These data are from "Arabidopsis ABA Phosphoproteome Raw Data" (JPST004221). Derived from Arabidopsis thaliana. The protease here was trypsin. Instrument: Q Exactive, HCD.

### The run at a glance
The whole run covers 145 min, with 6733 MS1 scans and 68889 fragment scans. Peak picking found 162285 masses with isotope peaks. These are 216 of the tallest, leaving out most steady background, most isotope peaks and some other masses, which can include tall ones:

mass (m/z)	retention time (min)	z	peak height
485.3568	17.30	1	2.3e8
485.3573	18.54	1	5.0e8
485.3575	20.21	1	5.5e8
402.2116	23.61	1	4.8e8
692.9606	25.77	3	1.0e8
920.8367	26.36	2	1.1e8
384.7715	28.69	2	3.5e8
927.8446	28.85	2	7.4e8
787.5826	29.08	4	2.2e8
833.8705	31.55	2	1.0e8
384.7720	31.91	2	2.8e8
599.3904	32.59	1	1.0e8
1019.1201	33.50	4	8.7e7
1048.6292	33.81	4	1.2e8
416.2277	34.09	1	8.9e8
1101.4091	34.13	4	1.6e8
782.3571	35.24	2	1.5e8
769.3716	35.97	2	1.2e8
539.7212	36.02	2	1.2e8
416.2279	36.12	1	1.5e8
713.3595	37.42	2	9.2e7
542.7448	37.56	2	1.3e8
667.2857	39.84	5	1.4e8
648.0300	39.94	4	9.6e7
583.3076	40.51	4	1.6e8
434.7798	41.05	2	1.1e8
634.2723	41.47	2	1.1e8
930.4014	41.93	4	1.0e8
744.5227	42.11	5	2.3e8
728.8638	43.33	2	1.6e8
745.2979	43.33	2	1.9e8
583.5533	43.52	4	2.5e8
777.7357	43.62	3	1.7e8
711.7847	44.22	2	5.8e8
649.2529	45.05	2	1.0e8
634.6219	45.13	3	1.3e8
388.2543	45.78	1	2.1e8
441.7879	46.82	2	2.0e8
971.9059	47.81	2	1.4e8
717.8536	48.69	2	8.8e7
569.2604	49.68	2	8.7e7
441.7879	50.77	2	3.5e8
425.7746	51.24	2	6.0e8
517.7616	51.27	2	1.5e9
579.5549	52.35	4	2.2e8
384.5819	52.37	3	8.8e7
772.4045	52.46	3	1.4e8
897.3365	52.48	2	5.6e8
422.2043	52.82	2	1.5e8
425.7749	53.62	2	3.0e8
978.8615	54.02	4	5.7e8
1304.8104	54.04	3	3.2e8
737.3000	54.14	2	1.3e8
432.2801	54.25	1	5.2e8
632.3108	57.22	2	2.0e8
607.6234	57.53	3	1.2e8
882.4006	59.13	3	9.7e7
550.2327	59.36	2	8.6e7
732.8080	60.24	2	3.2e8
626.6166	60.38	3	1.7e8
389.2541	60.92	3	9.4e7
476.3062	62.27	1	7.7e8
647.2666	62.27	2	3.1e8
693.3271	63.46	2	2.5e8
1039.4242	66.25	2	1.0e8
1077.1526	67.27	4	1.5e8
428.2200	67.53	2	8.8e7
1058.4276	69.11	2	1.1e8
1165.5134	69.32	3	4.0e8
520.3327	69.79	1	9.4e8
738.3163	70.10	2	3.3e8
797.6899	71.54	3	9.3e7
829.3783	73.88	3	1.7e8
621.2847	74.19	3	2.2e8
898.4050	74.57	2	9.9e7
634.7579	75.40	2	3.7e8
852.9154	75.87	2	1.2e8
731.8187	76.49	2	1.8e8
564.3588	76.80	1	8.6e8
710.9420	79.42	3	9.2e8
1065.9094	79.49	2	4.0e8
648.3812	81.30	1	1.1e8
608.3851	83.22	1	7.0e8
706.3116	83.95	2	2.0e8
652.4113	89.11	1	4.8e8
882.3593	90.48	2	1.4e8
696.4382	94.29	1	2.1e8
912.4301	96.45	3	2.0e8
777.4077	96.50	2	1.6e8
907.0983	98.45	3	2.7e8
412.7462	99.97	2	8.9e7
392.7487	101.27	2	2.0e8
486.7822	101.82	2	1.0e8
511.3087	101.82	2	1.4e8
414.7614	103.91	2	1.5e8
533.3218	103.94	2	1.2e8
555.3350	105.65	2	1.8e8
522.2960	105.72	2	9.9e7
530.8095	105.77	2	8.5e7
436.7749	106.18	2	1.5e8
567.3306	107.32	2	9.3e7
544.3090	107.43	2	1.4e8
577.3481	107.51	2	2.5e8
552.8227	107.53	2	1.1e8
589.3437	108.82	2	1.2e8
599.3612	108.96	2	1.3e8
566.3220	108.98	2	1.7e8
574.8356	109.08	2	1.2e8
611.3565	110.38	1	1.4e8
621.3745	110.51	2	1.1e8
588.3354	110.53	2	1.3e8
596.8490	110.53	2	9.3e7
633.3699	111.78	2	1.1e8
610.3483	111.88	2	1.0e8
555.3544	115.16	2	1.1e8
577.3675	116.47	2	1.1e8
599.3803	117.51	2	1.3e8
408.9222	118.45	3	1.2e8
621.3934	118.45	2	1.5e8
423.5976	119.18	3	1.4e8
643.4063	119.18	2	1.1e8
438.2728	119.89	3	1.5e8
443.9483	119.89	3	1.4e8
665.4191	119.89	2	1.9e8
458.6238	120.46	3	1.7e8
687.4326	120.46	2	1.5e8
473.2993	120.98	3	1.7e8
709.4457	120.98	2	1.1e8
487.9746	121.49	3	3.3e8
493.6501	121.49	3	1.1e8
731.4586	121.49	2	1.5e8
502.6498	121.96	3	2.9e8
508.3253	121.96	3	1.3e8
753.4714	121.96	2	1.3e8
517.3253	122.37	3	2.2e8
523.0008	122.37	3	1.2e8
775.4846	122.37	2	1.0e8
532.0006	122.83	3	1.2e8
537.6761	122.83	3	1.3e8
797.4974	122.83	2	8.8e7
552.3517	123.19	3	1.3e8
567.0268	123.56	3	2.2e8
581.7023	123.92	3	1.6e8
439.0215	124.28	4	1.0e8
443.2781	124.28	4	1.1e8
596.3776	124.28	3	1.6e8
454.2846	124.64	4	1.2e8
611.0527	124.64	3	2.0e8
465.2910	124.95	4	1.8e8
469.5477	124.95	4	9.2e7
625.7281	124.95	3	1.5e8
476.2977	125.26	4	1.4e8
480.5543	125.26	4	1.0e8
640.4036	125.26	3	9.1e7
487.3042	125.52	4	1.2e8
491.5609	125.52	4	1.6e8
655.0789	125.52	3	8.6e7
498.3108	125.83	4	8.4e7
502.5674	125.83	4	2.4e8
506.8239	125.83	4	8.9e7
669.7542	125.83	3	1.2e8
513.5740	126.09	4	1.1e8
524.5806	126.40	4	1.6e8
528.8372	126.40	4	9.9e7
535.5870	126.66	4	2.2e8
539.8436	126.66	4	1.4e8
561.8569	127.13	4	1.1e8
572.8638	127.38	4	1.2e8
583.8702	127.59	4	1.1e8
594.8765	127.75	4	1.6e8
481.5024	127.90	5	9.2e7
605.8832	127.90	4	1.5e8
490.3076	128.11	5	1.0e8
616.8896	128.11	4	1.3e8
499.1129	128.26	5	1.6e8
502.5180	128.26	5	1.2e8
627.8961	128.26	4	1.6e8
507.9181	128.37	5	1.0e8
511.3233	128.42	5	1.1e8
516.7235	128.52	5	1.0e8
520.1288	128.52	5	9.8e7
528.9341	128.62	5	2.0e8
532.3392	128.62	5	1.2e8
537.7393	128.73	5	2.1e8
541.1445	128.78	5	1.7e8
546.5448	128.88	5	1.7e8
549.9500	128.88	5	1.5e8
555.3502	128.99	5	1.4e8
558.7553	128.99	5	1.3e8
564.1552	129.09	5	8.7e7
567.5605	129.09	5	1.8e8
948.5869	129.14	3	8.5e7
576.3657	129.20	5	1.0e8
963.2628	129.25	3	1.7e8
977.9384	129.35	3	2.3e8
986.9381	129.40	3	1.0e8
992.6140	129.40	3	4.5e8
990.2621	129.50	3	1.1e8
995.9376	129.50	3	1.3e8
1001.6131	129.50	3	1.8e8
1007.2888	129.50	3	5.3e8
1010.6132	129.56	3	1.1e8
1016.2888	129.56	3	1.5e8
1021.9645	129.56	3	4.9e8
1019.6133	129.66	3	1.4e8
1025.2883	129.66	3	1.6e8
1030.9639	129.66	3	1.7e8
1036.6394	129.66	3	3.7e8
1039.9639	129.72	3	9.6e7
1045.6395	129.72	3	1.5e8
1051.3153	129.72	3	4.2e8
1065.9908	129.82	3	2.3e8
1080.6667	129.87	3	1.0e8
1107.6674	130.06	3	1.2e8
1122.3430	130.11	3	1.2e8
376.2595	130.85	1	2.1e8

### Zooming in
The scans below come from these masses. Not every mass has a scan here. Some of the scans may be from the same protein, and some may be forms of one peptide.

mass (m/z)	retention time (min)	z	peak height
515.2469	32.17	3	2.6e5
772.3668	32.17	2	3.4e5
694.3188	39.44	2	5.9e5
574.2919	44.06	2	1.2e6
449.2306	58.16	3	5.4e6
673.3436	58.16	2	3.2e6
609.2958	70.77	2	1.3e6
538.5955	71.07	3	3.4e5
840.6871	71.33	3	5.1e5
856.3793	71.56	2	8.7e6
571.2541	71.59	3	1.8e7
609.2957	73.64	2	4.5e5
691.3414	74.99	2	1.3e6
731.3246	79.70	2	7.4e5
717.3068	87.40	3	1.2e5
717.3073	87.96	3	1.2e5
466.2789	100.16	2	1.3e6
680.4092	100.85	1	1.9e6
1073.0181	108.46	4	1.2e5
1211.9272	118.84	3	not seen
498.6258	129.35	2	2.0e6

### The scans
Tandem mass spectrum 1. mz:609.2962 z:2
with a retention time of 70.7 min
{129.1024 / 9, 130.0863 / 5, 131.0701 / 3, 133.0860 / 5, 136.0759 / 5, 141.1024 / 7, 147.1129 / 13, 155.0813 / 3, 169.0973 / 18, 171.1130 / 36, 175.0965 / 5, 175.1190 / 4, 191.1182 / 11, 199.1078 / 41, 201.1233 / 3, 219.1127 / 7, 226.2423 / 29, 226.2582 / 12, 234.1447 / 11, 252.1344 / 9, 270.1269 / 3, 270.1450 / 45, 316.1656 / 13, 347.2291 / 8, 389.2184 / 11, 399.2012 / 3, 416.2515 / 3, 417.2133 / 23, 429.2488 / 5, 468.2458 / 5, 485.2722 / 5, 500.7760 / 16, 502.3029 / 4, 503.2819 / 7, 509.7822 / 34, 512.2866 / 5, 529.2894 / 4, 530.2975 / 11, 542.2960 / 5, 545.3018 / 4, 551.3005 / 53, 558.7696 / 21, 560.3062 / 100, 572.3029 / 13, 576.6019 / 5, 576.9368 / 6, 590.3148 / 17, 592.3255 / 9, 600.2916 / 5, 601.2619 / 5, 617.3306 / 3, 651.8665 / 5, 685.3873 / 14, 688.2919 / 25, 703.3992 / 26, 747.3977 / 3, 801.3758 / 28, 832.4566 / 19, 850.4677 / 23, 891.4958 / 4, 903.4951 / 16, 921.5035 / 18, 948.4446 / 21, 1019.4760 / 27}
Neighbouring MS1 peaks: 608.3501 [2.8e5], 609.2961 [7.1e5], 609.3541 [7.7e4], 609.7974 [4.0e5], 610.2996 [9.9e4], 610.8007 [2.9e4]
Proposed sequence: TPAFLSSS[+79.9663]LSK
Certainty: fair, 65%
Alternative assignments: TPAFLSS[+79.9663]SLSK (speculative, 35%)
Localization is not certain.
Assignments for the leading candidate:
m/z 129.1024: y1-H2O
m/z 130.0863: y1-NH3
m/z 141.1024: internal PA-CO
m/z 147.1129: y1
m/z 169.0973: internal PA
m/z 171.1130: a2
m/z 191.1182: internal AF-CO
m/z 199.1078: b2
m/z 201.1233: internal LS
m/z 219.1127: internal AF
m/z 234.1447: y2
m/z 252.1344: b3-H2O
m/z 270.1450: b3
m/z 316.1656: internal PAF
m/z 347.2291: y3
m/z 389.2184: a4
m/z 399.2012: b4-H2O
m/z 416.2515: y4-H3PO4
m/z 417.2133: b4
m/z 429.2488: internal PAFL
m/z 502.3029: a5
m/z 503.2819: y5-H3PO4
m/z 509.7822: y10-H3PO4++
m/z 512.2866: b5-H2O
m/z 530.2975: b5
m/z 558.7696: y10++
m/z 560.3062: precursor-H3PO4++
m/z 590.3148: y6-H3PO4
m/z 600.2916: precursor-H2O++
m/z 601.2619: y5
m/z 617.3306: b6
m/z 688.2919: y6
m/z 703.3992: y7-H3PO4
m/z 801.3758: y7
m/z 850.4677: y8-H3PO4
m/z 921.5035: y9-H3PO4
m/z 948.4446: y8
m/z 1019.4760: y9

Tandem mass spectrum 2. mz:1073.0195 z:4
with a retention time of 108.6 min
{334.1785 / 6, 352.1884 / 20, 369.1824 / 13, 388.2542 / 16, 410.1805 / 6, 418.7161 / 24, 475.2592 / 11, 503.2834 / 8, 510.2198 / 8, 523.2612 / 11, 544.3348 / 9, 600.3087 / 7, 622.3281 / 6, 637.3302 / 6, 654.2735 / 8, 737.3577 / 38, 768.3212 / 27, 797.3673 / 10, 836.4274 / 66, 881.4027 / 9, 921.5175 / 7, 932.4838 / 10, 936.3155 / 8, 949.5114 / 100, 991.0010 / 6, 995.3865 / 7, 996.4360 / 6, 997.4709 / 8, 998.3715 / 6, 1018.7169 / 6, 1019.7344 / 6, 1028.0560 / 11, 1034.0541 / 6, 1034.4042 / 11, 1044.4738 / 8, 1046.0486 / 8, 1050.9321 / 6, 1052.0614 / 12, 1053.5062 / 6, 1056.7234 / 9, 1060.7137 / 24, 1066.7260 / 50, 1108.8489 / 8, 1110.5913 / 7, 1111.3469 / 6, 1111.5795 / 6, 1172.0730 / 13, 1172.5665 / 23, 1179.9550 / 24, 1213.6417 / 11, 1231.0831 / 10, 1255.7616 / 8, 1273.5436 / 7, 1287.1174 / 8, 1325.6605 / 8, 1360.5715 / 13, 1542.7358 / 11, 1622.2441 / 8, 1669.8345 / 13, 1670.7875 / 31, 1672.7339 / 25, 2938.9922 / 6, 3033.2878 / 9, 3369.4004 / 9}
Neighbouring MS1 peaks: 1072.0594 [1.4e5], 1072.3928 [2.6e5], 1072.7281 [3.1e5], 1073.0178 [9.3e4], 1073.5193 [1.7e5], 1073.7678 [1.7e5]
Proposed sequence: HSNALVDVLPPEADSSISLLSQSEKPDVSYNDIGGC[+47.9847]DIQK
Certainty: tentative, 40%
Assignments:
m/z 369.1824: b7++
m/z 388.2542: y3
m/z 410.1805: b4
m/z 418.7161: b8++
m/z 475.2592: b9++
m/z 503.2834: y4
m/z 510.2198: internal PPEAD
m/z 523.2612: b5
m/z 622.3281: b6
m/z 654.2735: y5
m/z 737.3577: b7
m/z 768.3212: y7
m/z 836.4274: b8
m/z 881.4027: y8
m/z 921.5175: a9
m/z 932.4838: b9-NH3
m/z 949.5114: b9
m/z 996.4360: y9
m/z 1273.5436: y11
m/z 1360.5715: y12
m/z 1622.2441: y30++
m/z 1670.7875: y31++

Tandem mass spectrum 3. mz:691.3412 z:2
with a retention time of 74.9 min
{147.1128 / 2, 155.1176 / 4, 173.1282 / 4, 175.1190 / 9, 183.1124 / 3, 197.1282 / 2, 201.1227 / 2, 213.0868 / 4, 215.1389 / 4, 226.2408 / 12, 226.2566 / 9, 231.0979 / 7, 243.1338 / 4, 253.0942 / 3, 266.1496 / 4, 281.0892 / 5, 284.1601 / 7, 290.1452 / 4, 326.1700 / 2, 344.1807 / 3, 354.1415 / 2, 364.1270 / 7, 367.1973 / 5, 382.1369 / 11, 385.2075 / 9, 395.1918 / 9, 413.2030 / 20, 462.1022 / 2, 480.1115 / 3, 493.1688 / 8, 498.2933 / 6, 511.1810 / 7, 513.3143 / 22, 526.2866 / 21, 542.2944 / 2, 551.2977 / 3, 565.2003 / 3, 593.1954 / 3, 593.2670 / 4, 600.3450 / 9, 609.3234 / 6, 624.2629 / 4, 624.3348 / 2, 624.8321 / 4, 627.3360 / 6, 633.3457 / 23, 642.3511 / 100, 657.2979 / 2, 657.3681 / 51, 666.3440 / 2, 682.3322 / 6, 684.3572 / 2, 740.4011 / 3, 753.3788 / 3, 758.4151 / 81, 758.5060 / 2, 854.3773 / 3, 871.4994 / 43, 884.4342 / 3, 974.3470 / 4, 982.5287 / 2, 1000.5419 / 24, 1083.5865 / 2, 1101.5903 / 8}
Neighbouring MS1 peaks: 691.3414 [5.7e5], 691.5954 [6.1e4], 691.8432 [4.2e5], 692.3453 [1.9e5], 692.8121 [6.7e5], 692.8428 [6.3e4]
Proposed sequence: S[+79.9663]LTELTGSPQLR
Certainty: firm, 99%
Assignments:
m/z 175.1190: y1
m/z 183.1124: b2-H3PO4
m/z 197.1282: internal LT-H2O
m/z 213.0868: internal TE-H2O
m/z 215.1389: internal LT
m/z 231.0979: internal TE
m/z 243.1338: internal EL
m/z 253.0942: a2
m/z 281.0892: b2
m/z 284.1601: b3-H3PO4
m/z 326.1700: internal LTE-H2O
m/z 344.1807: internal LTE
m/z 354.1415: a3
m/z 364.1270: b3-H2O
m/z 382.1369: b3
m/z 413.2030: b4-H3PO4
m/z 493.1688: b4-H2O
m/z 511.1810: b4
m/z 513.3143: y4
m/z 526.2866: b5-H3PO4
m/z 542.2944: y10-H2O++
m/z 551.2977: y10++
m/z 600.3450: y5
m/z 624.2629: b5
m/z 627.3360: b6-H3PO4
m/z 642.3511: precursor-H3PO4++
m/z 657.3681: y6
m/z 682.3322: precursor-H2O++
m/z 684.3572: b7-H3PO4
m/z 740.4011: y7-H2O
m/z 758.4151: y7
m/z 871.4994: y8
m/z 982.5287: y9-H2O
m/z 1000.5419: y9
m/z 1083.5865: y10-H2O
m/z 1101.5903: y10

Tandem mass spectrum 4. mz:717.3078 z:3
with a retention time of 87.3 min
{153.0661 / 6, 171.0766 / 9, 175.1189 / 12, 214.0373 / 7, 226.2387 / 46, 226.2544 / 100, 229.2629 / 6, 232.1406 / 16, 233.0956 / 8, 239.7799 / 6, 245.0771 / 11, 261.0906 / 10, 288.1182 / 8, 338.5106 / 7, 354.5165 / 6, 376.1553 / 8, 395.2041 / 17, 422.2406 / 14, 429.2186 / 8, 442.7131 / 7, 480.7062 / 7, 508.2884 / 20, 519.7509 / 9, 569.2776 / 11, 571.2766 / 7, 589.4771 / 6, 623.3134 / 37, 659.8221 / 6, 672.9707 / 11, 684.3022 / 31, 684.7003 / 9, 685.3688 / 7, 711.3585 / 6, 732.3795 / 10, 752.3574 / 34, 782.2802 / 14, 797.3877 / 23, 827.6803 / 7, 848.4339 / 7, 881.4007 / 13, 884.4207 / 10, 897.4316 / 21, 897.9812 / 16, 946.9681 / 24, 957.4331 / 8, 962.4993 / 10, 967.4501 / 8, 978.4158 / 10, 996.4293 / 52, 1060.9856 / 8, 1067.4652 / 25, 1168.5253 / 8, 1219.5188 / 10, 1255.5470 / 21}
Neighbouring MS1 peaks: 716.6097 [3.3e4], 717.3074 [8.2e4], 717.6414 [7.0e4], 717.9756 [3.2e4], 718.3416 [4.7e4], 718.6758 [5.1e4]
Proposed sequence: AS[+79.9663]PALM[+15.9949]DLSTADEEDLYGR
Certainty: firm, 99%
Assignments:
m/z 175.1189: y1
m/z 232.1406: y2
m/z 245.0771: internal DE
m/z 288.1182: internal TAD
m/z 376.1553: internal LM[+15.9949]D
m/z 395.2041: y3
m/z 422.2406: b5-H3PO4
m/z 429.2186: internal PALM[+15.9949]
m/z 508.2884: y4
m/z 569.2776: b6-H3PO4
m/z 623.3134: y5
m/z 684.3022: b7-H3PO4
m/z 752.3574: y6
m/z 782.2802: b7
m/z 797.3877: b8-H3PO4
m/z 881.4007: y7
m/z 884.4207: b9-H3PO4
m/z 978.4158: y8-H2O
m/z 996.4293: y8
m/z 1067.4652: y9
m/z 1255.5470: y11

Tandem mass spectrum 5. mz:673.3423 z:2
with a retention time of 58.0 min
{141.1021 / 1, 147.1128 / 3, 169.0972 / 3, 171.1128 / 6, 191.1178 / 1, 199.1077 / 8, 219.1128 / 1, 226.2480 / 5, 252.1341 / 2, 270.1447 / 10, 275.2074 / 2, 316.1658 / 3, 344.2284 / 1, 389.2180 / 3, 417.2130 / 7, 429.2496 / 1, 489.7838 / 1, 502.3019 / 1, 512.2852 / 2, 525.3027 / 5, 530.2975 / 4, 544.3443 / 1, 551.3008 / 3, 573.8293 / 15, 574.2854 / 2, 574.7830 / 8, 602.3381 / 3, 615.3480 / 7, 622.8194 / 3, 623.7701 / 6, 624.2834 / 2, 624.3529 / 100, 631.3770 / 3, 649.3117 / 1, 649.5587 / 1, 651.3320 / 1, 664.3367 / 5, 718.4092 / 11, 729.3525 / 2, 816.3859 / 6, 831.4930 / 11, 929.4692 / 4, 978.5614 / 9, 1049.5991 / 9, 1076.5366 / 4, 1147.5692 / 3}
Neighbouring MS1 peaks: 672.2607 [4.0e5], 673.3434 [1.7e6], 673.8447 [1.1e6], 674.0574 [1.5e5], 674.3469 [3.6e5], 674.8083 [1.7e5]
Proposed sequence: TPAFLSSSLS[+79.9663]KK
Certainty: fair, 80%
Alternative assignments: TPAFLSSS[+79.9663]LSKK (speculative, 15%); TPAFLSS[+79.9663]SLSKK (speculative, 5%)
Localization is not certain.
Assignments for the leading candidate:
m/z 141.1021: internal PA-CO
m/z 147.1128: y1
m/z 169.0972: internal PA
m/z 171.1128: a2
m/z 191.1178: internal AF-CO
m/z 199.1077: b2
m/z 219.1128: internal AF
m/z 252.1341: b3-H2O
m/z 270.1447: b3
m/z 275.2074: y2
m/z 316.1658: internal PAF
m/z 344.2284: y3-H3PO4
m/z 389.2180: a4
m/z 417.2130: b4
m/z 429.2496: internal PAFL
m/z 489.7838: y9-H3PO4++
m/z 502.3019: a5
m/z 512.2852: b5-H2O
m/z 525.3027: y10-H3PO4++
m/z 530.2975: b5
m/z 544.3443: y5-H3PO4
m/z 551.3008: b11-H3PO4++
m/z 573.8293: y11-H3PO4++
m/z 574.2854: y10++
m/z 622.8194: y11++
m/z 624.3529: precursor-H3PO4++
m/z 631.3770: y6-H3PO4
m/z 664.3367: precursor-H2O++
m/z 718.4092: y7-H3PO4
m/z 729.3525: y6
m/z 816.3859: y7
m/z 831.4930: y8-H3PO4
m/z 929.4692: y8
m/z 978.5614: y9-H3PO4
m/z 1049.5991: y10-H3PO4
m/z 1076.5366: y9
m/z 1147.5692: y10

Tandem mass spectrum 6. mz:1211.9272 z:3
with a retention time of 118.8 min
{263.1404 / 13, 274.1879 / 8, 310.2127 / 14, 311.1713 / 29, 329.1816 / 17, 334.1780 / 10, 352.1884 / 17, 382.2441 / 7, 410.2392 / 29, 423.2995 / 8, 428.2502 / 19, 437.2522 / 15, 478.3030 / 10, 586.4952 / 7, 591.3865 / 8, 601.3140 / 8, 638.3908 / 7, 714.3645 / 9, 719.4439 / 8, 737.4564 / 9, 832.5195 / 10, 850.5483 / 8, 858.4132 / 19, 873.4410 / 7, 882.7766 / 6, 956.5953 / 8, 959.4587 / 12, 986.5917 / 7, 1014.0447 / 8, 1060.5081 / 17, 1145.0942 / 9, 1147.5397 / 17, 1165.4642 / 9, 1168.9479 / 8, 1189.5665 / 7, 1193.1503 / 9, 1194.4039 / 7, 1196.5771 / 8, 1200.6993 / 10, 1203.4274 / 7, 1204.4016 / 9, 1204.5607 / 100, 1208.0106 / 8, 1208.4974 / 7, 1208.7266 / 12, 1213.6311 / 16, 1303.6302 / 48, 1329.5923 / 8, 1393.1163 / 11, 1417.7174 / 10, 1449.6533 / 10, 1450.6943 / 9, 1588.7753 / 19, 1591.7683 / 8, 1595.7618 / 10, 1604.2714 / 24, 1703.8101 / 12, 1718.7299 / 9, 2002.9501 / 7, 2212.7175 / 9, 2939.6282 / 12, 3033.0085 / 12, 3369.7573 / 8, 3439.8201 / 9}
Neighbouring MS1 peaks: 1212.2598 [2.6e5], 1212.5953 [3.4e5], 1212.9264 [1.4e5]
Proposed sequence: IQSVPLVIGQFM[+15.9949]EMVDQNN[+0.9840]GIVGSTTGSNYYVR
Certainty: fair, 80%
Assignments:
m/z 263.1404: internal YV
m/z 274.1879: y2
m/z 310.2127: internal VPL
m/z 311.1713: b3-H2O
m/z 329.1816: b3
m/z 410.2392: b4-H2O
m/z 423.2995: internal PLVI
m/z 428.2502: b4
m/z 437.2522: y3
m/z 638.3908: b6
m/z 714.3645: y5
m/z 719.4439: b7-H2O
m/z 737.4564: b7
m/z 850.5483: b8
m/z 858.4132: y7
m/z 959.4587: y8
m/z 1060.5081: y9
m/z 1147.5397: y10
m/z 1204.5607: y11
m/z 1303.6302: y12
m/z 1588.7753: y15

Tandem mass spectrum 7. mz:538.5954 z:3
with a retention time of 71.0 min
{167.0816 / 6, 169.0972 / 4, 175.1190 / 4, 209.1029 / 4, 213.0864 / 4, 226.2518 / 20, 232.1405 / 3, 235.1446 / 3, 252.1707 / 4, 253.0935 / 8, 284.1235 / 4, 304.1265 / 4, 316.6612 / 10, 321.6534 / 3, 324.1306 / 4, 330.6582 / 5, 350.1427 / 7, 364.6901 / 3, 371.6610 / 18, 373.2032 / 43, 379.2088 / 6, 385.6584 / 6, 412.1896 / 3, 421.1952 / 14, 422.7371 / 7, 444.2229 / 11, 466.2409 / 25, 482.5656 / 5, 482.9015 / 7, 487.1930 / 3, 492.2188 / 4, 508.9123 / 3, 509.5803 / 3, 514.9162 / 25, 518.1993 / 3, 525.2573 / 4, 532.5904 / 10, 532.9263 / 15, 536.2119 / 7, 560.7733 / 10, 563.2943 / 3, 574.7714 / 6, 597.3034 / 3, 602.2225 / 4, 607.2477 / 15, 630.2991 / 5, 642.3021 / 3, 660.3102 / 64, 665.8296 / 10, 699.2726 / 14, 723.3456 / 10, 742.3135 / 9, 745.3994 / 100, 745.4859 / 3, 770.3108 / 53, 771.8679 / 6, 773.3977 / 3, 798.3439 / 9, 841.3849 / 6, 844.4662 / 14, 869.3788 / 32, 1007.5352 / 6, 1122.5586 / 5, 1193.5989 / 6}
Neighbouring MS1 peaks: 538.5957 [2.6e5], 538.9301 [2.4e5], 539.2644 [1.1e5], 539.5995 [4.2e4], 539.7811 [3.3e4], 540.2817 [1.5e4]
Proposed sequence: APDHADYVIS[-18.0106]PSFGR
Certainty: good, 90%
Assignments:
m/z 167.0816: internal S[-18.0106]P
m/z 169.0972: b2
m/z 175.1190: y1
m/z 209.1029: internal HA
m/z 213.0864: internal PD
m/z 232.1405: y2
m/z 253.0935: internal DH
m/z 284.1235: b3
m/z 304.1265: b6++
m/z 316.6612: y6++
m/z 324.1306: internal DHA
m/z 364.6901: y7-NH3++
m/z 373.2032: y7++
m/z 379.2088: y3
m/z 385.6584: b7++
m/z 422.7371: y8++
m/z 444.2229: y12+++
m/z 466.2409: y4
m/z 482.5656: y13+++
m/z 482.9015: y13+++ 13C
m/z 487.1930: internal HADY
m/z 492.2188: b5
m/z 514.9162: y14+++
m/z 532.5904: precursor-H2O+++
m/z 532.9263: precursor-H2O+++ 13C
m/z 536.2119: internal PDHAD
m/z 563.2943: y5
m/z 574.7714: b11++
m/z 597.3034: y11++
m/z 607.2477: b6
m/z 665.8296: y12++
m/z 699.2726: internal PDHADY
m/z 723.3456: y13++
m/z 742.3135: a7
m/z 745.3994: y7
m/z 770.3108: b7
m/z 771.8679: y14++
m/z 841.3849: a8
m/z 844.4662: y8
m/z 869.3788: b8
m/z 1007.5352: y9
m/z 1122.5586: y10
m/z 1193.5989: y11

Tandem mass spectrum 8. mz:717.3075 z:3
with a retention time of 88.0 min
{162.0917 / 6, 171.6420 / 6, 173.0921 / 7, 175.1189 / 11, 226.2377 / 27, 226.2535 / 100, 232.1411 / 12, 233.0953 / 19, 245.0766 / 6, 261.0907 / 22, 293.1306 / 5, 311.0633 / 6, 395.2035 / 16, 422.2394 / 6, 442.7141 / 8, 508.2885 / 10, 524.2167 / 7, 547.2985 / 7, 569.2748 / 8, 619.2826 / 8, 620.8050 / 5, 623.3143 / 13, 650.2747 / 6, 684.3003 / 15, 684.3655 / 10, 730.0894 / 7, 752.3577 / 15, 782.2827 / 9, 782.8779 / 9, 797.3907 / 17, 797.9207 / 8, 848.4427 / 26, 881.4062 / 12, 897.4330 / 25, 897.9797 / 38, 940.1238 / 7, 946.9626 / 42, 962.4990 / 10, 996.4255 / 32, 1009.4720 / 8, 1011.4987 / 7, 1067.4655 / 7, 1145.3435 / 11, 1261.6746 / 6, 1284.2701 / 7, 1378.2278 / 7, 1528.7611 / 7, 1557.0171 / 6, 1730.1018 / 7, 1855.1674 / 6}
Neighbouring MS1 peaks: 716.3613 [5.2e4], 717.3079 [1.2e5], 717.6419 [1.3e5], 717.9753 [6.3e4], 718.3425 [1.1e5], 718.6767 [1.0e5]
The same precursor as scan 4. Shared peaks include scan 4's y2, y3, y4, y5, y6, y7, y8 and y9.
Proposed sequence: AS[+79.9663]PALM[+15.9949]DLSTADEEDLYGR
Certainty: firm, 99%
Assignments:
m/z 175.1189: y1
m/z 232.1411: y2
m/z 395.2035: y3
m/z 422.2394: b5-H3PO4
m/z 508.2885: y4
m/z 569.2748: b6-H3PO4
m/z 623.3143: y5
m/z 684.3003: b7-H3PO4
m/z 752.3577: y6
m/z 782.2827: b7
m/z 797.3907: b8-H3PO4
m/z 881.4062: y7
m/z 996.4255: y8
m/z 1067.4655: y9

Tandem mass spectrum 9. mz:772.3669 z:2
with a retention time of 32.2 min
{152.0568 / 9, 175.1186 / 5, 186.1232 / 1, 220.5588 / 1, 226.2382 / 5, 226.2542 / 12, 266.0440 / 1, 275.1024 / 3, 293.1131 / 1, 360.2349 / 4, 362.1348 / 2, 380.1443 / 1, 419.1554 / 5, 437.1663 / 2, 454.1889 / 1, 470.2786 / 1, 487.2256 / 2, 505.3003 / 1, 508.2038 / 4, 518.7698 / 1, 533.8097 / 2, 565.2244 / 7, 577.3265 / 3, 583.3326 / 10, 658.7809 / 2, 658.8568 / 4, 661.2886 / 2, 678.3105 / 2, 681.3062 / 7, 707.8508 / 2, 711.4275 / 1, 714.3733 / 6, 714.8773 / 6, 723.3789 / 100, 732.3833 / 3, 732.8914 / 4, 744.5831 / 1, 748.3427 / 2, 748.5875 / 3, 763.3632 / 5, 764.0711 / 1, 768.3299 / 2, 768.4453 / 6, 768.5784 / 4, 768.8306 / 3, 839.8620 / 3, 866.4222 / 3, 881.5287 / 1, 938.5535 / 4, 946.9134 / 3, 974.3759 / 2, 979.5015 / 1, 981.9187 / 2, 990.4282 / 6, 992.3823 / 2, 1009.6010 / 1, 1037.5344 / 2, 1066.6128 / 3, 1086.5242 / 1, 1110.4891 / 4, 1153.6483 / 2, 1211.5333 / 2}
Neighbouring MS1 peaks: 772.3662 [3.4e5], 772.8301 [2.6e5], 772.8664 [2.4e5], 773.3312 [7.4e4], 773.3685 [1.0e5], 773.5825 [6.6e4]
Proposed sequence: [+42.0106]-SYSGAGLGKPGS[+79.9663]GKR
Certainty: firm, 99%
Assignments:
m/z 175.1186: y1
m/z 186.1232: internal GK
m/z 275.1024: b2-H2O
m/z 293.1131: b2
m/z 360.2349: y3
m/z 362.1348: b3-H2O
m/z 380.1443: b3
m/z 419.1554: b4-H2O
m/z 437.1663: b4
m/z 505.3003: y11-H3PO4++
m/z 508.2038: b5
m/z 518.7698: y10++
m/z 533.8097: y12-H3PO4++
m/z 565.2244: b6
m/z 577.3265: y13-H3PO4++
m/z 583.3326: y6-H3PO4
m/z 658.8568: y14-H3PO4++
m/z 678.3105: b7
m/z 681.3062: y6
m/z 707.8508: y14++
m/z 711.4275: y7-H3PO4
m/z 723.3789: precursor-H3PO4++
m/z 763.3632: precursor-H2O++
m/z 768.4453: y8-H3PO4
m/z 866.4222: y8
m/z 881.5287: y9-H3PO4
m/z 938.5535: y10-H3PO4
m/z 979.5015: y9
m/z 1066.6128: y12-H3PO4
m/z 1086.5242: b12-H3PO4
m/z 1153.6483: y13-H3PO4

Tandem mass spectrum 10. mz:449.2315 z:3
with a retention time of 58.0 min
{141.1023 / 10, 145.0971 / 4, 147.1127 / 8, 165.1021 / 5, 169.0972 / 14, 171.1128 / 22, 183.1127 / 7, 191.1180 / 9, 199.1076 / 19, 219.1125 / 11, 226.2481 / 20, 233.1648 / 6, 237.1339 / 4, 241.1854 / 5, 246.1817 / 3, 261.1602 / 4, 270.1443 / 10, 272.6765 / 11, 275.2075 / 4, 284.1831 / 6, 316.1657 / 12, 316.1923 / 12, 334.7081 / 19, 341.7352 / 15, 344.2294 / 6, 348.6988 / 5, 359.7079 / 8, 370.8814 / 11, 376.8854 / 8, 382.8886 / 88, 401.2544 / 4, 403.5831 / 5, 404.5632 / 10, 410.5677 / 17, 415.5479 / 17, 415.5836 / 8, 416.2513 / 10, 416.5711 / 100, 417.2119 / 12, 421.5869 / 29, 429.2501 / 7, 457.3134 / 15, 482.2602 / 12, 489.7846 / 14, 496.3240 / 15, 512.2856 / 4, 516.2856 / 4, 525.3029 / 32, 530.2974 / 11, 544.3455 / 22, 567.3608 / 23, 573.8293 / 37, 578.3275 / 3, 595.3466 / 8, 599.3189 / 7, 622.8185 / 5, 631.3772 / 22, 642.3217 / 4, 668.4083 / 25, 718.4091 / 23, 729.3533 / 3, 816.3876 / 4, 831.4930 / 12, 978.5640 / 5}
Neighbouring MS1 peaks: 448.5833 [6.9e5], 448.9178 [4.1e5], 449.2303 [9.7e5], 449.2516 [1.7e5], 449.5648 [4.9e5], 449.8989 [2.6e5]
Proposed sequence: TPAFLSSSLS[+79.9663]KK
Certainty: good, 90%
Alternative assignments: TPAFLSSS[+79.9663]LSKK (speculative, 10%)
Localization is not certain.
Assignments for the leading candidate:
m/z 141.1023: internal PA-CO
m/z 147.1127: y1
m/z 169.0972: internal PA
m/z 171.1128: a2
m/z 191.1180: internal AF-CO
m/z 199.1076: b2
m/z 219.1125: internal AF
m/z 233.1648: internal FL-CO
m/z 261.1602: internal FL
m/z 270.1443: b3
m/z 272.6765: y5-H3PO4++
m/z 275.2075: y2
m/z 316.1657: internal PAF
m/z 316.1923: y6-H3PO4++
m/z 344.2294: y3-H3PO4
m/z 359.7079: y7-H3PO4++
m/z 415.5479: y11+++
m/z 416.2513: y8-H3PO4++
m/z 416.5711: precursor-H3PO4+++
m/z 417.2119: b4
m/z 429.2501: internal PAFL
m/z 457.3134: y4-H3PO4
m/z 489.7846: y9-H3PO4++
m/z 512.2856: b5-H2O
m/z 525.3029: y10-H3PO4++
m/z 530.2974: b5
m/z 544.3455: y5-H3PO4
m/z 573.8293: y11-H3PO4++
m/z 599.3189: b6-H2O
m/z 622.8185: y11++
m/z 631.3772: y6-H3PO4
m/z 642.3217: y5
m/z 718.4091: y7-H3PO4
m/z 729.3533: y6
m/z 816.3876: y7
m/z 831.4930: y8-H3PO4
m/z 978.5640: y9-H3PO4

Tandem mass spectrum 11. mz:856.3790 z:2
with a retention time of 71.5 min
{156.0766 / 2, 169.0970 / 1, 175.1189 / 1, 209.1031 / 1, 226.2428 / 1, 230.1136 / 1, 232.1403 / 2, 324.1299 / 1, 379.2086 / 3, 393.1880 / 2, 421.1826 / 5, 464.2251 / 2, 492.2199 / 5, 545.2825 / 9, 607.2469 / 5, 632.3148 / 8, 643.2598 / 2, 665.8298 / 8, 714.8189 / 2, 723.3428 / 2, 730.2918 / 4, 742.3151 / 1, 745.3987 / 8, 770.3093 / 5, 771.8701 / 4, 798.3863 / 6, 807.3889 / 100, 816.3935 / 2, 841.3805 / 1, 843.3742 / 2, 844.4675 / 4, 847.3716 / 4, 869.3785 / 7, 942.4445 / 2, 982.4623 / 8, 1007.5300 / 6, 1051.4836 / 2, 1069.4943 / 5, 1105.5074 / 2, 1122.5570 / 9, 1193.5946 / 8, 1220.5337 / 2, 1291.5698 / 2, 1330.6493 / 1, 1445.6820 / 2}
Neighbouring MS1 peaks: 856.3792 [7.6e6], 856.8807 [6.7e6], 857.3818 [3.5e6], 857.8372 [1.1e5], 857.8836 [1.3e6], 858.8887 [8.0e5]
Relative to scan 7, this peptide measures about 97.98 Da heavier. The peaks in common include that scan's b2, b5, b6, b7, b8, y1, y2 and y3. Moved by the same mass: that scan's y7 to 843.3742, y8 to 942.4445, y9 to 1105.5074, y10 to 1220.5337, y11 to 1291.5698.
Proposed sequence: APDHADYVISPS[+79.9663]FGR
Certainty: firm, 99%
Assignments:
m/z 169.0970: b2
m/z 175.1189: y1
m/z 209.1031: internal HA
m/z 232.1403: y2
m/z 324.1299: internal DHA
m/z 379.2086: y3
m/z 393.1880: a4
m/z 421.1826: b4
m/z 464.2251: a5
m/z 492.2199: b5
m/z 545.2825: y5-H3PO4
m/z 607.2469: b6
m/z 632.3148: y6-H3PO4
m/z 643.2598: y5
m/z 665.8298: y12-H3PO4++
m/z 714.8189: y12++
m/z 723.3428: y13-H3PO4++
m/z 730.2918: y6
m/z 742.3151: a7
m/z 745.3987: y7-H3PO4
m/z 770.3093: b7
m/z 771.8701: y14-H3PO4++
m/z 807.3889: precursor-H3PO4++
m/z 841.3805: a8
m/z 843.3742: y7
m/z 844.4675: y8-H3PO4
m/z 847.3716: precursor-H2O++
m/z 869.3785: b8
m/z 942.4445: y8
m/z 982.4623: b9
m/z 1007.5300: y9-H3PO4
m/z 1051.4836: b10-H2O
m/z 1069.4943: b10
m/z 1105.5074: y9
m/z 1122.5570: y10-H3PO4
m/z 1193.5946: y11-H3PO4
m/z 1220.5337: y10
m/z 1291.5698: y11
m/z 1330.6493: y12-H3PO4
m/z 1445.6820: y13-H3PO4

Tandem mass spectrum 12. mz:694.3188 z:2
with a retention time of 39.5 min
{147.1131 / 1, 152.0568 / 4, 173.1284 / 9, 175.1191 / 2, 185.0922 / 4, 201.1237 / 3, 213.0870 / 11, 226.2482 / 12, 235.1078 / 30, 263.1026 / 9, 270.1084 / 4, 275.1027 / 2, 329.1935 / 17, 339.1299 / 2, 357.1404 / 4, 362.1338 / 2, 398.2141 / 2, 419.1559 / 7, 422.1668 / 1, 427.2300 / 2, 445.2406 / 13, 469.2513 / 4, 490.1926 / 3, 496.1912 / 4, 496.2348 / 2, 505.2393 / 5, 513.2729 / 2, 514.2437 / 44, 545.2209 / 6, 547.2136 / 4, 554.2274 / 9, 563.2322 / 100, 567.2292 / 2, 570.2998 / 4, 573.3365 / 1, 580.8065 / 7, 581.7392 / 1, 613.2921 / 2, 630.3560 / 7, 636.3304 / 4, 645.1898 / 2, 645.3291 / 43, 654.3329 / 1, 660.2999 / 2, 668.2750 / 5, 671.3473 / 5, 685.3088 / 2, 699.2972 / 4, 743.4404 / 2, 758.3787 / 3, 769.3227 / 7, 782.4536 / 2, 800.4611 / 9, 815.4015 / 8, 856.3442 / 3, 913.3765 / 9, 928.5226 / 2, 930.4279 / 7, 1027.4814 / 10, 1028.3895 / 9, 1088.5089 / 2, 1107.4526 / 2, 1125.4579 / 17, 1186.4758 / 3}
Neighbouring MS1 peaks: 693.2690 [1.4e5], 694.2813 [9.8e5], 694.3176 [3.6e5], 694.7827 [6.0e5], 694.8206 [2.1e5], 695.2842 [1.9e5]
Proposed sequence: [+42.0106]-SYS[+79.9663]GAGLGKPGSGK
Certainty: fair, 70%
Alternative assignments: [+42.0106]-S[+79.9663]YSGAGLGKPGSGK (speculative, 25%)
Localization is not certain.
Assignments for the leading candidate:
m/z 147.1131: y1
m/z 275.1027: b2-H2O
m/z 362.1338: b3-H3PO4
m/z 419.1559: b4-H3PO4
m/z 427.2300: y5-H2O
m/z 445.2406: y5
m/z 490.1926: b5-H3PO4
m/z 547.2136: b6-H3PO4
m/z 573.3365: y6
m/z 580.8065: y13-H3PO4++
m/z 630.3560: y7
m/z 645.1898: b6
m/z 645.3291: precursor-H3PO4++
m/z 660.2999: b7-H3PO4
m/z 685.3088: precursor-H2O++
m/z 743.4404: y8
m/z 782.4536: y9-H2O
m/z 800.4611: y9
m/z 928.5226: y11

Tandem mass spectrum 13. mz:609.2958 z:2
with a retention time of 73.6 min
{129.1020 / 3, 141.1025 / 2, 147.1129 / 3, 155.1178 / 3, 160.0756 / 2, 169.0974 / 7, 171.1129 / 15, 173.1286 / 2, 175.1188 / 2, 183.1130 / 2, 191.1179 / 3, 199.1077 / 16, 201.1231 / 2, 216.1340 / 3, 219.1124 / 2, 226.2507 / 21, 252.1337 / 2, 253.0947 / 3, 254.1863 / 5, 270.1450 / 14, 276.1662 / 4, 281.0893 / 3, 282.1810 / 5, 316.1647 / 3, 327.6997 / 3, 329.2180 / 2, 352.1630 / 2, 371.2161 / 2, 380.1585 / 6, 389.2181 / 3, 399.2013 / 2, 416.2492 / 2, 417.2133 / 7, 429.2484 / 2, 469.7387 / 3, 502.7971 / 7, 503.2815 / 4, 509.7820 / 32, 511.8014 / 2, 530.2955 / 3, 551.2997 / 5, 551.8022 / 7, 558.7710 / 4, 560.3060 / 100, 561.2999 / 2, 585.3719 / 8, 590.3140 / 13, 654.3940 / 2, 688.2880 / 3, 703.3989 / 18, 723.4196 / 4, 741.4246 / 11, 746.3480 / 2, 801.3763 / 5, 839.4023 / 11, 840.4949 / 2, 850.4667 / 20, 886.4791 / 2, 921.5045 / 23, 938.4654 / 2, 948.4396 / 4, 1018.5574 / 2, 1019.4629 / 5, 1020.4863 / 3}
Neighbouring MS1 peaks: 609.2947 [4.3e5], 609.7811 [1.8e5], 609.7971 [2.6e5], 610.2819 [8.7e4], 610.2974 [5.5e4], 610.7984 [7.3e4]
Relative to scan 10, the neutral mass is about 128.10 Da lighter. Shared peaks include that scan's b2, b3, b4, b5 and y1. Moved by the same mass, divided by the ion's charge: scan 10's y7 to 688.2880 (y6 here), y11++ to 558.7710 (y10++ here).
Proposed sequence: TPAFLSSSLS[+79.9663]K
Certainty: fair, 80%
Alternative assignments: TPAFLSSS[+79.9663]LSK (speculative, 10%)
Localization is not certain.
Assignments for the leading candidate:
m/z 129.1020: y1-H2O
m/z 141.1025: internal PA-CO
m/z 147.1129: y1
m/z 169.0974: internal PA
m/z 171.1129: a2
m/z 173.1286: internal LS-CO
m/z 183.1130: internal LS-H2O
m/z 191.1179: internal AF-CO
m/z 199.1077: b2
m/z 201.1231: internal LS
m/z 216.1340: y2-H3PO4
m/z 219.1124: internal AF
m/z 252.1337: b3-H2O
m/z 253.0947: internal LS[+79.9663]-CO
m/z 270.1450: b3
m/z 281.0893: internal LS[+79.9663]
m/z 316.1647: internal PAF
m/z 329.2180: y3-H3PO4
m/z 389.2181: a4
m/z 399.2013: b4-H2O
m/z 416.2492: y4-H3PO4
m/z 417.2133: b4
m/z 429.2484: internal PAFL
m/z 503.2815: y5-H3PO4
m/z 509.7820: y10-H3PO4++
m/z 530.2955: b5
m/z 558.7710: y10++
m/z 560.3060: precursor-H3PO4++
m/z 590.3140: y6-H3PO4
m/z 688.2880: y6
m/z 703.3989: y7-H3PO4
m/z 801.3763: y7
m/z 850.4667: y8-H3PO4
m/z 921.5045: y9-H3PO4
m/z 948.4396: y8
m/z 1018.5574: y10-H3PO4

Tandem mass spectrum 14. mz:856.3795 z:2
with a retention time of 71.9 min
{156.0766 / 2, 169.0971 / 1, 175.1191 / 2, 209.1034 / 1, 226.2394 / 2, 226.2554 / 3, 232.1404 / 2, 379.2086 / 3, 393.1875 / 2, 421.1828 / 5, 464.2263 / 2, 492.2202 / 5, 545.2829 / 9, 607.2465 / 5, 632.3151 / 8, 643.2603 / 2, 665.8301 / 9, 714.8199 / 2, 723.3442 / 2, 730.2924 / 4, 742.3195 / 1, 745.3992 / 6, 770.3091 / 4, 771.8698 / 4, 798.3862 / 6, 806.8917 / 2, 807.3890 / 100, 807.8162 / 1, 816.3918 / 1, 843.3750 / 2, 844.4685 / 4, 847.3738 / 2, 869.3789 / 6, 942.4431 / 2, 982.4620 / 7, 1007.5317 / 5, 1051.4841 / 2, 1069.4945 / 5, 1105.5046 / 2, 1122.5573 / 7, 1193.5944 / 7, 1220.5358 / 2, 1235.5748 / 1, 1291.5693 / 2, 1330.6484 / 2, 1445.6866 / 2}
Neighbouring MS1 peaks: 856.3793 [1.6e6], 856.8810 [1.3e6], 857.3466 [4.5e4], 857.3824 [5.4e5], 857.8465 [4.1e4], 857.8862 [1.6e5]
The same precursor as scan 11 and at about the same time. Recurring here: that scan's y5, y6, y7, y8, y9, y10, y11 and y12++.
Proposed sequence: APDHADYVISPS[+79.9663]FGR
Certainty: firm, 99%
Assignments:
m/z 169.0971: b2
m/z 175.1191: y1
m/z 209.1034: internal HA
m/z 232.1404: y2
m/z 379.2086: y3
m/z 393.1875: a4
m/z 421.1828: b4
m/z 464.2263: a5
m/z 492.2202: b5
m/z 545.2829: y5-H3PO4
m/z 607.2465: b6
m/z 632.3151: y6-H3PO4
m/z 643.2603: y5
m/z 665.8301: y12-H3PO4++
m/z 714.8199: y12++
m/z 723.3442: y13-H3PO4++
m/z 730.2924: y6
m/z 742.3195: a7
m/z 745.3992: y7-H3PO4
m/z 770.3091: b7
m/z 771.8698: y14-H3PO4++
m/z 807.3890: precursor-H3PO4++
m/z 843.3750: y7
m/z 844.4685: y8-H3PO4
m/z 847.3738: precursor-H2O++
m/z 869.3789: b8
m/z 942.4431: y8
m/z 982.4620: b9
m/z 1007.5317: y9-H3PO4
m/z 1051.4841: b10-H2O
m/z 1069.4945: b10
m/z 1105.5046: y9
m/z 1122.5573: y10-H3PO4
m/z 1193.5944: y11-H3PO4
m/z 1220.5358: y10
m/z 1235.5748: b12-H3PO4
m/z 1291.5693: y11
m/z 1330.6484: y12-H3PO4
m/z 1445.6866: y13-H3PO4

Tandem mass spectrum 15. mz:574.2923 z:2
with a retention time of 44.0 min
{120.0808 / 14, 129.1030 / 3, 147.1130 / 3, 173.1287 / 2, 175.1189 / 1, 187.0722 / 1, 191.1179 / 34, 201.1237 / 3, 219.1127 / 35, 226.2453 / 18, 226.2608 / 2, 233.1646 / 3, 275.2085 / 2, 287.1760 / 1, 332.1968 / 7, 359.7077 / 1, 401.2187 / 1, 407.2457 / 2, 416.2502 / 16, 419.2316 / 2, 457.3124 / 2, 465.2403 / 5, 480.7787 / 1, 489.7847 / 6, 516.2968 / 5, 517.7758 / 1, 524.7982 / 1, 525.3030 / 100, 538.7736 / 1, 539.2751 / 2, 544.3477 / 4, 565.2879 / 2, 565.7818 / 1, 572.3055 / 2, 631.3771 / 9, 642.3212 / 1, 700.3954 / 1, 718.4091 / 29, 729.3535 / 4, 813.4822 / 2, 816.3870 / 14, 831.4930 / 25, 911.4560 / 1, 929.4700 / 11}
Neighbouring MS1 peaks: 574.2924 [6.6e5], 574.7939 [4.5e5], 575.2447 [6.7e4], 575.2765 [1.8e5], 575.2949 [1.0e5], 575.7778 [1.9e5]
Relative to scan 10, this peptide measures about 198.10 Da lighter. Recurring here: scan 10's y1, y2, y5, y6 and y7. Moved by the same mass: that scan's b4 to 219.1127 (b2 here), b5 to 332.1968 (b3 here).
Proposed sequence: AFLSSSLS[+79.9663]KK
Certainty: fair, 80%
Alternative assignments: AFLSSS[+79.9663]LSKK (speculative, 15%)
Localization is not certain.
Assignments for the leading candidate:
m/z 120.0808: imm. F
m/z 129.1030: y1-H2O
m/z 147.1130: y1
m/z 173.1287: internal LS-CO
m/z 191.1179: a2
m/z 201.1237: internal LS
m/z 219.1127: b2
m/z 275.2085: y2
m/z 332.1968: b3
m/z 359.7077: y7-H3PO4++
m/z 401.2187: b4-H2O
m/z 416.2502: y8-H3PO4++
m/z 419.2316: b4
m/z 457.3124: y4-H3PO4
m/z 465.2403: y8++
m/z 489.7847: y9-H3PO4++
m/z 525.3030: precursor-H3PO4++
m/z 538.7736: y9++
m/z 539.2751: y9++ 13C
m/z 544.3477: y5-H3PO4
m/z 565.2879: precursor-H2O++
m/z 565.7818: precursor-NH3++
m/z 631.3771: y6-H3PO4
m/z 642.3212: y5
m/z 718.4091: y7-H3PO4
m/z 729.3535: y6
m/z 816.3870: y7
m/z 831.4930: y8-H3PO4
m/z 911.4560: y8-H2O
m/z 929.4700: y8

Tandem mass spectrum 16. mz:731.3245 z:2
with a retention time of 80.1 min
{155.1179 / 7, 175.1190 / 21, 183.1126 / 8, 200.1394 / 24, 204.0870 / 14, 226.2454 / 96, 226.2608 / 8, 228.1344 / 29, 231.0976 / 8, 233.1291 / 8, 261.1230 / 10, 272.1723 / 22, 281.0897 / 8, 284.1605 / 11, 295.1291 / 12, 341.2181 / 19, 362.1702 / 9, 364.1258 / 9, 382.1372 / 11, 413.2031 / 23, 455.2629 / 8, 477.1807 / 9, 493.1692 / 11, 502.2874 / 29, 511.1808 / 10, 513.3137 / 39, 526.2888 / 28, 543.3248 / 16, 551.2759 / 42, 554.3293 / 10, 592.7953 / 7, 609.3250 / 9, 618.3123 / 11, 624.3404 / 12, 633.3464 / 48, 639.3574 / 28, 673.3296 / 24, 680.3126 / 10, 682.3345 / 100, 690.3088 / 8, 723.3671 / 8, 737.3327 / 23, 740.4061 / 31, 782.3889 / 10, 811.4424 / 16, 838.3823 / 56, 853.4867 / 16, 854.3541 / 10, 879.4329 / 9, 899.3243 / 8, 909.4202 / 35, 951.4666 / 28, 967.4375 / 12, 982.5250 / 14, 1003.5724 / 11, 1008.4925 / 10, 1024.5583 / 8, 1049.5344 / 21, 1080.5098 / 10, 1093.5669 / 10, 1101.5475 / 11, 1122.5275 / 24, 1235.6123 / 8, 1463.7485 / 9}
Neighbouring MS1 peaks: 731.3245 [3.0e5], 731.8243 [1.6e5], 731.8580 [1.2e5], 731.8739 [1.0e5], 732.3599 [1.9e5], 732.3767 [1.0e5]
Compared with scan 3, this peptide measures about 79.97 Da heavier. The peaks in common include that scan's b2, b3, b4, y1 and y4. Moved by the same mass: scan 3's y5 to 680.3126, y6 to 737.3327, y7 to 838.3823, y8 to 951.4666, y9 to 1080.5098.
Proposed sequence: S[+79.9663]LTELTGS[+79.9663]PQLR
Certainty: firm, 99%
Assignments:
m/z 175.1190: y1
m/z 183.1126: b2-H3PO4
m/z 231.0976: internal TE
m/z 281.0897: b2
m/z 284.1605: b3-H3PO4
m/z 364.1258: b3-H2O
m/z 382.1372: b3
m/z 413.2031: b4-H3PO4
m/z 493.1692: b4-H2O
m/z 511.1808: b4
m/z 513.3137: y4
m/z 526.2888: b5-H3PO4
m/z 639.3574: y6-H3PO4
m/z 680.3126: y5
m/z 682.3345: precursor-H3PO4++
m/z 737.3327: y6
m/z 740.4061: y7-H3PO4
m/z 838.3823: y7
m/z 853.4867: y8-H3PO4
m/z 951.4666: y8
m/z 982.5250: y9-H3PO4
m/z 1080.5098: y9

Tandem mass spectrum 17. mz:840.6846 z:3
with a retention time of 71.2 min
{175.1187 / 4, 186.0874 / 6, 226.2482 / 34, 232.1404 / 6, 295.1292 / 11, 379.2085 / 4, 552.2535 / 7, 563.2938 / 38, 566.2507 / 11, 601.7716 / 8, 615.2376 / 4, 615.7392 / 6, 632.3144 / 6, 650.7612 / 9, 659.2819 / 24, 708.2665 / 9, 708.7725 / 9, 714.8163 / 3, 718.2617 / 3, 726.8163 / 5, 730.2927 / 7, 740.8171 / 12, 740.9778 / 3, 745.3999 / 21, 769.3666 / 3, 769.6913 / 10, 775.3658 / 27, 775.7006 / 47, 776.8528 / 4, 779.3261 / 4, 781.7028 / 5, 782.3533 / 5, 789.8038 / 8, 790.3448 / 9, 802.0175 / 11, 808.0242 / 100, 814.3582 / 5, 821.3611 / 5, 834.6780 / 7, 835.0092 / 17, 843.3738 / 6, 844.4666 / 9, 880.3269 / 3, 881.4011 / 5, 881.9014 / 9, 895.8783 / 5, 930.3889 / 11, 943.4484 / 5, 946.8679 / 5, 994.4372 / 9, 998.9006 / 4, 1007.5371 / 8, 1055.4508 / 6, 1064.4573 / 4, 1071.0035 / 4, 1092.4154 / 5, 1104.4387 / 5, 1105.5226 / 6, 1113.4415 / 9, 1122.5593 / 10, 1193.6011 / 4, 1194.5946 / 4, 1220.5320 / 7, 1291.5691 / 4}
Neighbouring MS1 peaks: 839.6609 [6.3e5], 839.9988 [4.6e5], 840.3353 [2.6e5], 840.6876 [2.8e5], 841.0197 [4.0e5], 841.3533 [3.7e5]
Compared with scan 14, the neutral mass is about 808.29 Da heavier. Recurring here: scan 14's y1, y2, y3, y6, y7, y10, y11 and y12++.
Proposed sequence: NADNAS[+79.9663]RAPDHADYVIS[+79.9663]PSFGR
Certainty: firm, 99%
Assignments:
m/z 175.1187: y1
m/z 186.0874: b2
m/z 232.1404: y2
m/z 379.2085: y3
m/z 563.2938: y5
m/z 566.2507: b11-H3PO4++
m/z 601.7716: b12-H3PO4++
m/z 615.2376: b11++
m/z 615.7392: b11++ 13C
m/z 632.3144: y6-H3PO4
m/z 650.7612: b12++
m/z 659.2819: b13-H3PO4++
m/z 708.2665: b13++
m/z 708.7725: b13++ 13C
m/z 714.8163: y12++
m/z 730.2927: y6
m/z 740.8171: b14-H3PO4++
m/z 745.3999: y7-H3PO4
m/z 782.3533: b8-H3PO4
m/z 789.8038: b14++
m/z 790.3448: b15-H3PO4++
m/z 808.0242: precursor-H3PO4+++
m/z 834.6780: precursor-H2O+++
m/z 835.0092: precursor-NH3+++
m/z 843.3738: y7
m/z 844.4666: y8-H3PO4
m/z 880.3269: b8
m/z 895.8783: b16++
m/z 930.3889: b17-H3PO4++
m/z 994.4372: b10-H3PO4
m/z 1007.5371: y9-H3PO4
m/z 1092.4154: b10
m/z 1122.5593: y10-H3PO4
m/z 1193.6011: y11-H3PO4
m/z 1194.5946: y11-H3PO4 13C
m/z 1220.5320: y10
m/z 1291.5691: y11

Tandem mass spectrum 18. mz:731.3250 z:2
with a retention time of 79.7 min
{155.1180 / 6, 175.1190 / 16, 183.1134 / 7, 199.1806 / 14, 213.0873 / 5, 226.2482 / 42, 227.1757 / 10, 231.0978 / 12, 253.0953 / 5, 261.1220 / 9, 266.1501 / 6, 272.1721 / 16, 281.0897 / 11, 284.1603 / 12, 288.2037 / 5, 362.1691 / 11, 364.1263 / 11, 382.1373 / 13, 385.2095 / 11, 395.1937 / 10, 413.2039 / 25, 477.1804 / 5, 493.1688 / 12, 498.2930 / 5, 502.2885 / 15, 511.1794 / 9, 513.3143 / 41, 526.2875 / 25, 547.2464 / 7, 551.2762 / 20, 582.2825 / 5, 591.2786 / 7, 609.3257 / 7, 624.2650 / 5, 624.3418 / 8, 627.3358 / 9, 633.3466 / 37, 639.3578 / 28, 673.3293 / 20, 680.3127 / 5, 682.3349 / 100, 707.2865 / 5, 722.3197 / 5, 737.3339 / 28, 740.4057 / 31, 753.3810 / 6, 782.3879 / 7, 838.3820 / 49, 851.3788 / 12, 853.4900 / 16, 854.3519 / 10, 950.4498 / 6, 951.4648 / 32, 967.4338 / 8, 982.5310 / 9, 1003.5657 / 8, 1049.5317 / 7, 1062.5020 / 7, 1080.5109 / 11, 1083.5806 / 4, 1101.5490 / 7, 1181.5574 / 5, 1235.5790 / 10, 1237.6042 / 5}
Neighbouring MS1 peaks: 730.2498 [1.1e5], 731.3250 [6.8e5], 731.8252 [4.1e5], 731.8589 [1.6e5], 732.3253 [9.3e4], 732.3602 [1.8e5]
Same precursor as scan 16 and at about the same time. The peaks in common include scan 16's b4, y1, y4, y5, y6, y7, y8 and y9.
Proposed sequence: S[+79.9663]LTELTGS[+79.9663]PQLR
Certainty: firm, 99%
Assignments:
m/z 175.1190: y1
m/z 183.1134: b2-H3PO4
m/z 213.0873: internal TE-H2O
m/z 231.0978: internal TE
m/z 253.0953: a2
m/z 281.0897: b2
m/z 284.1603: b3-H3PO4
m/z 288.2037: y2
m/z 364.1263: b3-H2O
m/z 382.1373: b3
m/z 413.2039: b4-H3PO4
m/z 493.1688: b4-H2O
m/z 511.1794: b4
m/z 513.3143: y4
m/z 526.2875: b5-H3PO4
m/z 582.2825: y10-H2O++
m/z 591.2786: y10++
m/z 624.2650: b5
m/z 627.3358: b6-H3PO4
m/z 639.3578: y6-H3PO4
m/z 680.3127: y5
m/z 682.3349: precursor-H3PO4++
m/z 722.3197: precursor-H2O++
m/z 737.3339: y6
m/z 740.4057: y7-H3PO4
m/z 838.3820: y7
m/z 853.4900: y8-H3PO4
m/z 951.4648: y8
m/z 982.5310: y9-H3PO4
m/z 1062.5020: y9-H2O
m/z 1080.5109: y9
m/z 1083.5806: y10-H3PO4
m/z 1181.5574: y10

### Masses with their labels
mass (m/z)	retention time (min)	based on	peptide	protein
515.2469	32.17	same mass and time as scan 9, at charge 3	[+42.0106]-SYSGAGLGKPGS[+79.9663]GKR	AGD12
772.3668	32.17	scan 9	[+42.0106]-SYSGAGLGKPGS[+79.9663]GKR	AGD12
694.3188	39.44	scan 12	[+42.0106]-SYS[+79.9663]GAGLGKPGSGK (site uncertain)	AGD12
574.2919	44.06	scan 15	AFLSSSLS[+79.9663]KK (site uncertain)	AGD12
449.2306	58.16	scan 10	TPAFLSSSLS[+79.9663]KK (site uncertain)	AGD12
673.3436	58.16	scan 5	TPAFLSSSLS[+79.9663]KK (site uncertain)	AGD12
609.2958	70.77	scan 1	TPAFLSSS[+79.9663]LSK (site uncertain)	AGD12
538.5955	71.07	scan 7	APDHADYVIS[-18.0106]PSFGR	INVB
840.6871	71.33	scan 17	NADNAS[+79.9663]RAPDHADYVIS[+79.9663]PSFGR	INVB
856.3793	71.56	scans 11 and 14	APDHADYVISPS[+79.9663]FGR	INVB
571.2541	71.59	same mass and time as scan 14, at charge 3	APDHADYVISPS[+79.9663]FGR	INVB
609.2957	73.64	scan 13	TPAFLSSSLS[+79.9663]K (site uncertain)	AGD12
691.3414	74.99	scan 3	S[+79.9663]LTELTGSPQLR	INVB
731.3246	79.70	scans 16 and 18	S[+79.9663]LTELTGS[+79.9663]PQLR	INVB
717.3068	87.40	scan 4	AS[+79.9663]PALM[+15.9949]DLSTADEEDLYGR	RPT3
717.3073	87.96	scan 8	AS[+79.9663]PALM[+15.9949]DLSTADEEDLYGR	RPT3
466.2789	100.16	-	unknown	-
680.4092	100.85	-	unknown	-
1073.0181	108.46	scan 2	HSNALVDVLPPEADSSISLLSQSEKPDVSYNDIGGC[+47.9847]DIQK (only a guess)	RPT3, if the peptide is right
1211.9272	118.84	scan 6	IQSVPLVIGQFM[+15.9949]EMVDQNN[+0.9840]GIVGSTTGSNYYVR (uncertain)	RPT3, if the peptide is right
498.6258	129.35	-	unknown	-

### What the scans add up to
- Scans 1, 5, 9, 10, 12, 13 and 15: 5 peptides of ADP-ribosylation factor GTPase-activating protein AGD12 (AGD12, Q9FVJ3). These scans cover residues 2-16 and 146-157 of its 337 residues.
- Scans 3, 7, 11, 14, 16, 17 and 18: 3 peptides of Probable alkaline/neutral invertase B (INVB, Q9SW48). These scans cover residues 55-88 of its 571 residues.